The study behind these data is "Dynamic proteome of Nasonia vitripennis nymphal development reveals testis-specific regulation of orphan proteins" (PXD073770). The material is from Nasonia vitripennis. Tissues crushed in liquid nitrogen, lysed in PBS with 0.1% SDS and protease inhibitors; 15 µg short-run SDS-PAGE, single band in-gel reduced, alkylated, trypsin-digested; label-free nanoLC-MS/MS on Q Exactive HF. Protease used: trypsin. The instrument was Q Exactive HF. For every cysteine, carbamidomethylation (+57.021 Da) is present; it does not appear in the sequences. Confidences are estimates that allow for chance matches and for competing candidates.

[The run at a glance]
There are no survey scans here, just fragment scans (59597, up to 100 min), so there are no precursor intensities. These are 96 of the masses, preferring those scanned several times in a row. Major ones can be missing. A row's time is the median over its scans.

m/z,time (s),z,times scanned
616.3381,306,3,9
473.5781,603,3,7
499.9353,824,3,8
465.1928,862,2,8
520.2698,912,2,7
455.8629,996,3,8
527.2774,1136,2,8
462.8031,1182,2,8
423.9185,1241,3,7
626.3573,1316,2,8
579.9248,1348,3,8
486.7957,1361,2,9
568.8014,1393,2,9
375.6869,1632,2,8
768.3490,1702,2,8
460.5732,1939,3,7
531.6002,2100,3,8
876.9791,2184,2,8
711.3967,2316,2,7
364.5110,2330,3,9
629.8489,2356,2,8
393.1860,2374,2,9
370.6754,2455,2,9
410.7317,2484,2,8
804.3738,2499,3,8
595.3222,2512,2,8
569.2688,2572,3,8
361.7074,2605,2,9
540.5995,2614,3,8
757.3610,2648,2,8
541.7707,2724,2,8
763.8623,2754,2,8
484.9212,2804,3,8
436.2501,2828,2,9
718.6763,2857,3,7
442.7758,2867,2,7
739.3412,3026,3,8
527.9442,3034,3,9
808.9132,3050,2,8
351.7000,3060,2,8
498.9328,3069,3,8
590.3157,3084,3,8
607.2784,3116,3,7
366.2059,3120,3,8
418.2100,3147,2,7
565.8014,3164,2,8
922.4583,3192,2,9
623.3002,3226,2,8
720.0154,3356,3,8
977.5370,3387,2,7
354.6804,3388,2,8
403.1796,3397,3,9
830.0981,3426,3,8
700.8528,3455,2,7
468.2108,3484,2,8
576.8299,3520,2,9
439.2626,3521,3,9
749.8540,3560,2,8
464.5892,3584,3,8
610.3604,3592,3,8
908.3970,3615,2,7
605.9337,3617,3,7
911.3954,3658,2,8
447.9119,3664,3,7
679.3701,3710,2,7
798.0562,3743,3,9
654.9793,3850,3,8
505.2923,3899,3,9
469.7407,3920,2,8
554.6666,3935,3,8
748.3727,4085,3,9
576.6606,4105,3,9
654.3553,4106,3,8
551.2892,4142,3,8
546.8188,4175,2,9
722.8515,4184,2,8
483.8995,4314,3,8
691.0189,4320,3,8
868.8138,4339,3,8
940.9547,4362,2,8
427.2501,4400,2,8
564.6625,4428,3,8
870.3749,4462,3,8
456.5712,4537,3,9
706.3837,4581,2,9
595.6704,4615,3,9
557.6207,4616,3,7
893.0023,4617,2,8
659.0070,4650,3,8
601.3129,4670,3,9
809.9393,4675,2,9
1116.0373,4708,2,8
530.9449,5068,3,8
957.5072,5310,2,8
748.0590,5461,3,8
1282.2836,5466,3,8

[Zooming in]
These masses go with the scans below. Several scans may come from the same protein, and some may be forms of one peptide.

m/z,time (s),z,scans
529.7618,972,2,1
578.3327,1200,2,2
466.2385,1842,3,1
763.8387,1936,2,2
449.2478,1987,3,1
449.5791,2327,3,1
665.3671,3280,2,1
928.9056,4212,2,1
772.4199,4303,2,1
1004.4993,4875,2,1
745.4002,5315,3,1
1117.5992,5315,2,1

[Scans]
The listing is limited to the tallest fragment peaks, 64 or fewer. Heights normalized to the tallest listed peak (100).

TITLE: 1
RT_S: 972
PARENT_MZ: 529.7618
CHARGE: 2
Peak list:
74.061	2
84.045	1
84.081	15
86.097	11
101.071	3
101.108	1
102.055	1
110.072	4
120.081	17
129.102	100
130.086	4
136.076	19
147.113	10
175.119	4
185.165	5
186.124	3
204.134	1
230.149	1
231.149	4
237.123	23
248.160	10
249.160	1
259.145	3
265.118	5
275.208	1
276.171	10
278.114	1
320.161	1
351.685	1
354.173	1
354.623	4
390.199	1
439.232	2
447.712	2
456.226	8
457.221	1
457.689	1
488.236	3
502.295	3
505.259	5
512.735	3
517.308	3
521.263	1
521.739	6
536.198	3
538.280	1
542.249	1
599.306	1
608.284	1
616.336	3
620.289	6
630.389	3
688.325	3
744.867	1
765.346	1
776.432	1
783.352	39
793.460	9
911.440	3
What each peak is: y1 +K at 147.113; y2 +T at 248.160; y4 +QE at 505.259; y5 +D at 620.289; y6 +Y at 783.352; y7 +K at 911.440; y7(2+) at 456.226; b2 +FK at 276.171; b3 +Y at 439.232; y1-H2O at 129.102; y1-NH3 at 130.086; y2-H2O at 230.149; y4-NH3 at 488.236; y6-H2O at 765.346; b2-NH3 at 259.145; int. YDQE at 536.198; imm(T) at 74.061; imm(E-H2O) at 84.045; imm(K-NH3) at 84.081; imm(Q) at 101.071; imm(K) at 101.108; imm(E) at 102.055; imm(F) at 120.081; imm(Y) at 136.076
Best match: FKYDQETK
Probability correct: 99%
Protein: Glucose-methanol-choline oxidoreductase N-terminal domain-containing protein (A0A7M7QMT9)

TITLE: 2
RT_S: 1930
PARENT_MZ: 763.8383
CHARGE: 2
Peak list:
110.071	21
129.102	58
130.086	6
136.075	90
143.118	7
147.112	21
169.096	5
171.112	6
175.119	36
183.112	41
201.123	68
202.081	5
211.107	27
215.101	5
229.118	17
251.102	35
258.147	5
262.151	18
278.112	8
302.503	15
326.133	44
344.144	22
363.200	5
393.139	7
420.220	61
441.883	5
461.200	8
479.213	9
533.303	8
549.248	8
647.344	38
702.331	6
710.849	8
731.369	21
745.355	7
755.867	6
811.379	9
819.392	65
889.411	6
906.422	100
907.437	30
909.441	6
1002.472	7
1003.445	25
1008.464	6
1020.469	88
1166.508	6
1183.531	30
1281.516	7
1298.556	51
What each peak is: y1 +R at 175.119; y2 +S at 262.151; y3 +T at 363.200; y4 +G at 420.220; y5 +L at 533.303; y6 +N at 647.344; y8 +GD at 819.392; y9 +S at 906.422; y10 +N at 1020.469; y11 +Y at 1183.531; y12 +D at 1298.556; b2 +EV at 229.118; b3 +D at 344.144; y10-NH3 at 1003.445; y11-NH3 at 1166.508; b2-H2O at 211.107; b3-H2O at 326.133; a2 at 201.123; int. LG-CO at 143.118; int. LG at 171.112; int. NS at 202.081; int. VD at 215.101; int. YN at 278.112; int. DYN at 393.139; imm(Y) at 136.075
Best match: EVDYNSGDNLGTSR
Probability correct: 99%
Protein: Glucose-methanol-choline oxidoreductase N-terminal domain-containing protein (A0A7M7QMT9)

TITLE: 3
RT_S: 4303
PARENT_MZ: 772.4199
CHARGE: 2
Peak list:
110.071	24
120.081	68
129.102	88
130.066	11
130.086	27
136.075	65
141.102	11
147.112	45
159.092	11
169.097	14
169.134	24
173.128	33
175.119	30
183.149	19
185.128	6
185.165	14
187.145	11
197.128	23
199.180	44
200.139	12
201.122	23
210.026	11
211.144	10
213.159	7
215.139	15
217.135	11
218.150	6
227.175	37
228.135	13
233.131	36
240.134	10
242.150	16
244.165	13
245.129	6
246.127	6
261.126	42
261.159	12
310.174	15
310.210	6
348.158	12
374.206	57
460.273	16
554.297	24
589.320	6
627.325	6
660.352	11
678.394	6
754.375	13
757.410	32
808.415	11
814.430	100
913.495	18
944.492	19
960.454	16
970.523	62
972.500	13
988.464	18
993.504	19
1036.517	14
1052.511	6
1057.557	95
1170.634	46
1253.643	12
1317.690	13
What each peak is: y1 +K at 147.112; y2 +A at 218.150; y4 +EL at 460.273; y5 +E at 589.320; y6 +A at 660.352; y7 +P at 757.410; y8 +G at 814.430; y9 +V at 913.495; y10 +G at 970.523; y11 +S at 1057.557; y12 +L at 1170.634; y13 +M[Oxidation] at 1317.690; b2 +LL at 227.175; b3 +M[Oxidation] at 374.206; y1-H2O at 129.102; y1-NH3 at 130.086; y2-H2O at 200.139; y2-NH3 at 201.122; b3-CH4SO at 310.210; a2 at 199.180; int. PA-CO at 141.102; int. PA at 169.097; int. LA at 185.128; int. LM[Oxidation]-CO at 233.131; int. LM[Oxidation] at 261.126; int. M[Oxidation]LS at 348.158
Best match: LLM[Oxidation]LSGVGPAEELAK
Probability correct: 90%
Protein: Glucose-methanol-choline oxidoreductase N-terminal domain-containing protein (A0A7M7QMT9)

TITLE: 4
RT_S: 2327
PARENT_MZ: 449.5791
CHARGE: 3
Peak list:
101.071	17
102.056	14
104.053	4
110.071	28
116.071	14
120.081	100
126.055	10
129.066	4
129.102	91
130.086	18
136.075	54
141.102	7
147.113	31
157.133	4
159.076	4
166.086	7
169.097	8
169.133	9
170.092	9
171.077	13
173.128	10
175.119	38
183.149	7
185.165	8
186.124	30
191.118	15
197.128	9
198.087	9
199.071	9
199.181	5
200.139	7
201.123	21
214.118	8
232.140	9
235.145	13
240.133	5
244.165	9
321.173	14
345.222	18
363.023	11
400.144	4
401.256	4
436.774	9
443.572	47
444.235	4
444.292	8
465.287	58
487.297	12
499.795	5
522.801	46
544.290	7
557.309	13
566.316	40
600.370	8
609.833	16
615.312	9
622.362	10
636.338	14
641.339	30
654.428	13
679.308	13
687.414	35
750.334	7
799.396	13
What each peak is: y1 +R at 175.119; y6(2+) at 401.256; y7(2+) +A at 436.774; y8(2+) +G at 465.287; y9(2+) +N[Deamidated] at 522.801; y10(2+) +S at 566.316; y11(2+) +S at 609.833; y10-H2O(2+) at 557.309; b2-H2O at 198.087; b2-NH3 at 199.071; b4-H2O at 400.144; a1 at 101.071; precursor-H2O(3+) at 443.572; imm(F) at 120.081
Best match: QSSN[Deamidated]GAFIRPIR
Probability correct: 99%
Protein: Glucose-methanol-choline oxidoreductase N-terminal domain-containing protein (A0A7M7QMT9)

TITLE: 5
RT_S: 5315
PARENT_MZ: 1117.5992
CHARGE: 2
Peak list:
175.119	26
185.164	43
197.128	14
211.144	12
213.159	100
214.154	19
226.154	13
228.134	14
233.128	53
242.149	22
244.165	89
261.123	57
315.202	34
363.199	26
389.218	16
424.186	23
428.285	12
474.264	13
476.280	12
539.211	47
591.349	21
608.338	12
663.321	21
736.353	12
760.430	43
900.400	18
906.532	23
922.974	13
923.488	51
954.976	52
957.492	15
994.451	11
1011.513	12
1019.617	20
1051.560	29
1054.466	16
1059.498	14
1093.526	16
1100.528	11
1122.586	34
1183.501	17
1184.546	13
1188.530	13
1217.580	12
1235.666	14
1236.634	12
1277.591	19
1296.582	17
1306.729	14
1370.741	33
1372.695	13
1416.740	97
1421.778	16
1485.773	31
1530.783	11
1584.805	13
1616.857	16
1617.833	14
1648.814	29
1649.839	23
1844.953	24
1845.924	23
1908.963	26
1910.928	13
What each peak is: y2 +PK at 244.165; y3 +A at 315.202; y4 +L at 428.285; y5 +Y at 591.349; y8 +TTL at 906.532; y9 +L at 1019.617; y12 +GFM[Oxidation] at 1370.741; y13 +D at 1485.773; y14 +Y at 1648.814; y16 +PY at 1908.963; y16(2+) at 954.976; y17(2+) +L at 1011.513; b2 +VL at 213.159; b13 at 1530.783; y2-H2O at 226.154; y16-CH4SO at 1844.953; y16-CH4SO(2+) at 922.974; a2 at 185.164; int. PYY at 424.186; int. PYYD at 539.211
Best match: VLLPYYDGFM[Oxidation]LTTLYLAPK
Probability correct: 99%
Protein: Glucose-methanol-choline oxidoreductase N-terminal domain-containing protein (A0A7M7QMT9)

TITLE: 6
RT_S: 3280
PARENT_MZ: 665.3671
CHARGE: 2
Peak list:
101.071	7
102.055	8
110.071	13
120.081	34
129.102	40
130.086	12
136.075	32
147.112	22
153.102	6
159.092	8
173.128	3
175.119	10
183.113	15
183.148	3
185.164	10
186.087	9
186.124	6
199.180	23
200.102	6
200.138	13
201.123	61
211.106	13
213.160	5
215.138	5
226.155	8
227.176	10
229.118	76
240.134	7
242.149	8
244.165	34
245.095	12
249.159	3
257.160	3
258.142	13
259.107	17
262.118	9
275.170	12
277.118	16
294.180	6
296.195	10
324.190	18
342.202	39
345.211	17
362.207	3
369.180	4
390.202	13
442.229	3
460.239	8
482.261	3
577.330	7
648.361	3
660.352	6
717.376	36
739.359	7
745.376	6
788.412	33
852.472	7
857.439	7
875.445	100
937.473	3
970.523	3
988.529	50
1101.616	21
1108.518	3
What each peak is: y1 +K at 147.112; y2 +P at 244.165; y3 +T at 345.211; y4 +D at 460.239; y6 +SI at 660.352; y7 +G at 717.376; y8 +A at 788.412; y9 +S at 875.445; y10 +L at 988.529; y11 +I at 1101.616; b2 +EV at 229.118; b3 +I at 342.202; y1-H2O at 129.102; y1-NH3 at 130.086; y2-H2O at 226.155; y4-H2O at 442.229; y9-H2O at 857.439; y10-H2O at 970.523; b2-H2O at 211.106; b3-H2O at 324.190; b9-H2O at 852.472; a1 at 102.055; a2 at 201.123; int. VI-CO at 185.164; int. IL-CO at 199.180; int. VI at 213.160; int. IL at 227.176; int. GSI-H2O at 240.134; int. GSI at 258.142
Best match: EVILSAGSIDTPK
Probability correct: 99%
Protein: Glucose-methanol-choline oxidoreductase N-terminal domain-containing protein (A0A7M7QMT9)

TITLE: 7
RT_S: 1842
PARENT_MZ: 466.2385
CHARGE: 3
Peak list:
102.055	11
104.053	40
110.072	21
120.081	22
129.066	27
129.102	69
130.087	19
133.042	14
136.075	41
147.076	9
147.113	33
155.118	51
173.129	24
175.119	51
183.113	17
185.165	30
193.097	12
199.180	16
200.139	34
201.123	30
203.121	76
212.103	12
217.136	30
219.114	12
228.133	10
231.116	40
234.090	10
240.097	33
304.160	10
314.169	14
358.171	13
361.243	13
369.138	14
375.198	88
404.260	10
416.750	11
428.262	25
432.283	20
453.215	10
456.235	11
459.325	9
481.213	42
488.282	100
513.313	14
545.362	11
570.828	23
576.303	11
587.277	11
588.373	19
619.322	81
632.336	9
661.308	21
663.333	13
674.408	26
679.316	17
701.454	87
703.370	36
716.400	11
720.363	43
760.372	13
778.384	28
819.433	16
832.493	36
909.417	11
What each peak is: y1 +R at 175.119; y2 +E at 304.160; y3 +A at 375.198; y4 +I at 488.282; y5 +M at 619.322; y7 +TV at 819.433; b5 at 481.213; b7 +PT at 679.316; b8 +V at 778.384; b9 +M at 909.417; y3-NH3 at 358.171; b7-H2O at 661.308; b8-H2O at 760.372; int. IAE at 314.169; imm(E) at 102.055; imm(M) at 104.053; imm(H) at 110.072
Best match: GNTHAPTVMIAER
Probability correct: 99%
Protein: Glucose-methanol-choline oxidoreductase N-terminal domain-containing protein (A0A7M7QMT9)

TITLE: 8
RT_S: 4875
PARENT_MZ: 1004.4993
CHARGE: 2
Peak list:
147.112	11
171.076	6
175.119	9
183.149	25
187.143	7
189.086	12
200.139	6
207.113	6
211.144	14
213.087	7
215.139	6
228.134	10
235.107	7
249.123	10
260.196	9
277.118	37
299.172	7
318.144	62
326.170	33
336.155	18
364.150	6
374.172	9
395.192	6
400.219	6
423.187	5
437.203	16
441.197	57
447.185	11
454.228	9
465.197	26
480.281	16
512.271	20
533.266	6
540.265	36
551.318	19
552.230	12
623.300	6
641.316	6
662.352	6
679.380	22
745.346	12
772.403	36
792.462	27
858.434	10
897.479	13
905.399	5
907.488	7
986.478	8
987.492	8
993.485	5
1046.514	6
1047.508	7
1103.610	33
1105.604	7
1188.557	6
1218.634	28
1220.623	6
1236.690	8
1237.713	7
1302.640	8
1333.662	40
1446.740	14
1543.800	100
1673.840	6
What each peak is: y1 +K at 147.112; y2 +I at 260.196; y4 +GY at 480.281; y5 +A at 551.318; y6 +Q at 679.380; y7 +I at 792.462; y8 +D at 907.488; y10 +VP at 1103.610; y11 +D at 1218.634; y12 +D at 1333.662; y13 +L at 1446.740; y14 +P at 1543.800; y14(2+) at 772.403; b2 +TS at 189.086; b3 +F at 336.155; b4 +E at 465.197; y6-NH3 at 662.352; b2-H2O at 171.076; b3-H2O at 318.144; b4-H2O at 447.185; a4 at 437.203; int. PL-CO at 183.149; int. SF-CO at 207.113; int. PL at 211.144; int. PD at 213.087; int. SF at 235.107; int. FE-CO at 249.123; int. FE at 277.118; int. PLD at 326.170; int. SFE at 364.150; int. FEP at 374.172; int. PLDD at 441.197; int. PDIQ at 454.228; int. PLDDV at 540.265
Best match: TSFEPLDDVPDIQAGYIK
Probability correct: 99%
Protein: Glucose-methanol-choline oxidoreductase N-terminal domain-containing protein (A0A7M7QMT9)

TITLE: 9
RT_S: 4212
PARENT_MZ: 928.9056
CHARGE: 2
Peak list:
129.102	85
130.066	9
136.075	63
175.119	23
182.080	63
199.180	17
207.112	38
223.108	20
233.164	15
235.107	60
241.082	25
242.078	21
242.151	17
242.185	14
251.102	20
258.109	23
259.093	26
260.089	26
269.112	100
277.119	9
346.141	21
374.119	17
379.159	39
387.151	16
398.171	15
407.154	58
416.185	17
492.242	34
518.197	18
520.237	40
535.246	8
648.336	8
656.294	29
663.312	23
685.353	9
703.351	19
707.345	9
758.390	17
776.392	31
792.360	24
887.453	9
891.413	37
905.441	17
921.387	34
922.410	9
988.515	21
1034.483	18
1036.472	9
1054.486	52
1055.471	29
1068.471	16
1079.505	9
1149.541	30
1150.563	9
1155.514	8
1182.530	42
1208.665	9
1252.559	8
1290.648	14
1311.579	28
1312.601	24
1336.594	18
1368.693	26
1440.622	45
What each peak is: y1 +Y at 182.080; y2 +S at 269.112; y3 +F at 416.185; b3 +GSD at 260.089; b4 +F at 407.154; b5 +I at 520.237; b6 +K at 648.336; b7 +Q at 776.392; b8 +D at 891.413; b9 +Y at 1054.486; b10 +Q at 1182.530; b11 +E at 1311.579; b11(2+) at 656.294; b12 +E at 1440.622; y2-H2O at 251.102; y3-H2O at 398.171; b3-H2O at 242.078; b7-H2O at 758.390; b9-H2O at 1036.472; a4 at 379.159; a5 at 492.242; int. FS-CO at 207.112; int. FS at 235.107; int. EE-H2O at 241.082; int. IK at 242.185; int. QE at 258.109; int. EE at 259.093; int. EF at 277.119; int. QEE at 387.151; int. KQDY at 535.246; imm(Y) at 136.075
Best match: GSDFIKQDYQEEFSY picked at isotope +1
Probability correct: 99%
Protein: Glucose-methanol-choline oxidoreductase N-terminal domain-containing protein (A0A7M7QMT9)

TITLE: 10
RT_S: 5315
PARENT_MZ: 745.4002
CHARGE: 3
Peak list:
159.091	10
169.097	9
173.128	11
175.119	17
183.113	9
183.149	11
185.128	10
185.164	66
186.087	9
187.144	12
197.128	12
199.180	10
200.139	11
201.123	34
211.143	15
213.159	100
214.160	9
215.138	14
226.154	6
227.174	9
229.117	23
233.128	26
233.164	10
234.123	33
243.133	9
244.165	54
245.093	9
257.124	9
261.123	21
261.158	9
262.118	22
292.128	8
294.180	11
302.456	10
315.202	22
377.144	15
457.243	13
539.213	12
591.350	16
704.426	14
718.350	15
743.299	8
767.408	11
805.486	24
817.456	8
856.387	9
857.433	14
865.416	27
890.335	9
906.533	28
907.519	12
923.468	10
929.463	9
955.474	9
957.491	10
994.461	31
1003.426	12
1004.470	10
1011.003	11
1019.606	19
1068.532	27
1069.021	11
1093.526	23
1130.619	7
The same neutral mass as scan 5, at another charge and at about the same time. Recurring here: that scan's b2, y2, y3, y5, y8 and y9.
What each peak is: y2 +PK at 244.165; y3 +A at 315.202; y5 +YL at 591.350; y6 +L at 704.426; y7 +T at 805.486; y8 +T at 906.533; y9 +L at 1019.606; b2 +VL at 213.159; b9 at 1068.532; y2-H2O at 226.154; a2 at 185.164; int. PYYD at 539.213; int. PYYDGF at 743.299
Best match: VLLPYYDGFM[Oxidation]LTTLYLAPK
Probability correct: 99%
Protein: Glucose-methanol-choline oxidoreductase N-terminal domain-containing protein (A0A7M7QMT9)

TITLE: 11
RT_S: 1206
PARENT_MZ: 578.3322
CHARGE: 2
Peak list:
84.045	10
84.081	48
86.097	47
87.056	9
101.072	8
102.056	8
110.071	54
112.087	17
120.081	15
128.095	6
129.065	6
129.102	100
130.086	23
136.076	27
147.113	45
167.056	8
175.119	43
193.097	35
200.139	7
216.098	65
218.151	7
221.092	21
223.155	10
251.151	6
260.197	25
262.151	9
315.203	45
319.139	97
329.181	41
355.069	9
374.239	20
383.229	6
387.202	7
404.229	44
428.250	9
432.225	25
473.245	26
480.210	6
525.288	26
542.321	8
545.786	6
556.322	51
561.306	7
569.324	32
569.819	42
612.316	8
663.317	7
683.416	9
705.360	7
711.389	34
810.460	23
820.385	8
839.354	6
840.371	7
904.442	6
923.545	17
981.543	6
What each peak is: y1 +R at 175.119; y2 +S at 262.151; y4 +PN at 473.245; b2 +TN at 216.098; b3 +L at 329.181; b4 +V at 428.250; b6 +VR at 683.416; b9 +PNS at 981.543; y5-NH3 at 612.316; y6-NH3 at 711.389; y7-NH3 at 810.460; y8-NH3 at 923.545; precursor-H2O(2+) at 569.324; precursor-NH3(2+) at 569.819; imm(L/I) at 86.097; imm(N) at 87.056; imm(R-NH3) at 112.087
Best match: TNLVVRPNSR
Probability correct: 99%
Protein: Glucose-methanol-choline oxidoreductase N-terminal domain-containing protein (A0A7M7QMT9)

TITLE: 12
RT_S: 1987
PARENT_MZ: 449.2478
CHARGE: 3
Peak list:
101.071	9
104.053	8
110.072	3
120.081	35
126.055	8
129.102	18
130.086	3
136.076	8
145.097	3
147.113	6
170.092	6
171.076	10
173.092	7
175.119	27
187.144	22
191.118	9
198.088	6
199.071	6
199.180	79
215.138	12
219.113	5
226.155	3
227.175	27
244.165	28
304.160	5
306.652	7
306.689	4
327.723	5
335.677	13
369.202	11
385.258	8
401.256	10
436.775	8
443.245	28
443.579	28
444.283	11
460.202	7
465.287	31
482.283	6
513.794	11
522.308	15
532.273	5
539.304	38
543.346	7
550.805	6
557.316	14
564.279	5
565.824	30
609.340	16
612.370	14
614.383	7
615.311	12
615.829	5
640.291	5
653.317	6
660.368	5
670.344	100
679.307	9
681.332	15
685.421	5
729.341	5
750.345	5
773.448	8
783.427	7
Compared with scan 4, this peptide measures about 0.99 Da lighter. Shared peaks include that scan's y1, y6(2+), y7(2+) and y8(2+). Moved by the same mass, divided by the ion's charge: scan 4's y9(2+) to 522.308, y10(2+) to 565.824, y11(2+) to 609.340.
What each peak is: y1 +R at 175.119; y3 +PI at 385.258; y5(2+) +IR at 327.723; y6(2+) +F at 401.256; y7(2+) +A at 436.775; y8(2+) +G at 465.287; y9(2+) +N at 522.308; y10(2+) +S at 565.824; y11(2+) +S at 609.340; y9-NH3(2+) at 513.794; y10-NH3(2+) at 557.316; b2-H2O at 198.088; b2-NH3 at 199.071; a1 at 101.071; precursor-H2O(3+) at 443.245; imm(F) at 120.081; precursor-H2O(3+) iso1 at 443.579
Best match: QSSNGAFIRPIR
Probability correct: 99%
Protein: Glucose-methanol-choline oxidoreductase N-terminal domain-containing protein (A0A7M7QMT9)
Probable co-eluting peptide: KEDSPTAAVSLPK, charge 3, m/z 448.24; its peaks: y1 at 147.113; y2 at 244.165; y4 at 444.283; b4 at 460.202; y5 at 543.346; y6 at 614.383; y7 at 685.421; b7 at 729.341

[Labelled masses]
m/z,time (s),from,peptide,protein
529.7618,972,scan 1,FKYDQETK,Glucose-methanol-choline oxidoreductase N-terminal domain-containing protein (A0A7M7QMT9)
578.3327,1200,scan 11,TNLVVRPNSR,Glucose-methanol-choline oxidoreductase N-terminal domain-containing protein (A0A7M7QMT9)
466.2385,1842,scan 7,GNTHAPTVMIAER,Glucose-methanol-choline oxidoreductase N-terminal domain-containing protein (A0A7M7QMT9)
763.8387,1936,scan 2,EVDYNSGDNLGTSR,Glucose-methanol-choline oxidoreductase N-terminal domain-containing protein (A0A7M7QMT9)
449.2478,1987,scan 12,QSSNGAFIRPIR,Glucose-methanol-choline oxidoreductase N-terminal domain-containing protein (A0A7M7QMT9)
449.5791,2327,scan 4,QSSN[Deamidated]GAFIRPIR,Glucose-methanol-choline oxidoreductase N-terminal domain-containing protein (A0A7M7QMT9)
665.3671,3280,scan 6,EVILSAGSIDTPK,Glucose-methanol-choline oxidoreductase N-terminal domain-containing protein (A0A7M7QMT9)
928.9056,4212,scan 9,GSDFIKQDYQEEFSY picked at isotope +1,Glucose-methanol-choline oxidoreductase N-terminal domain-containing protein (A0A7M7QMT9)
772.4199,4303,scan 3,LLM[Oxidation]LSGVGPAEELAK,Glucose-methanol-choline oxidoreductase N-terminal domain-containing protein (A0A7M7QMT9)
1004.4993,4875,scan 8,TSFEPLDDVPDIQAGYIK,Glucose-methanol-choline oxidoreductase N-terminal domain-containing protein (A0A7M7QMT9)
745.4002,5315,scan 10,VLLPYYDGFM[Oxidation]LTTLYLAPK,Glucose-methanol-choline oxidoreductase N-terminal domain-containing protein (A0A7M7QMT9)
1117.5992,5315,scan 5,VLLPYYDGFM[Oxidation]LTTLYLAPK,Glucose-methanol-choline oxidoreductase N-terminal domain-containing protein (A0A7M7QMT9)

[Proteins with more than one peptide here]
- Scans 1, 2, 3, 4, 5, 6, 7, 8, 9, 10, 11 and 12: 10 peptides of Glucose-methanol-choline oxidoreductase N-terminal domain-containing protein (A0A7M7QMT9). These scans cover residues 224-237, 248-259, 263-272, 305-332, 401-426, 430-448 and 579-606 of its 606 residues.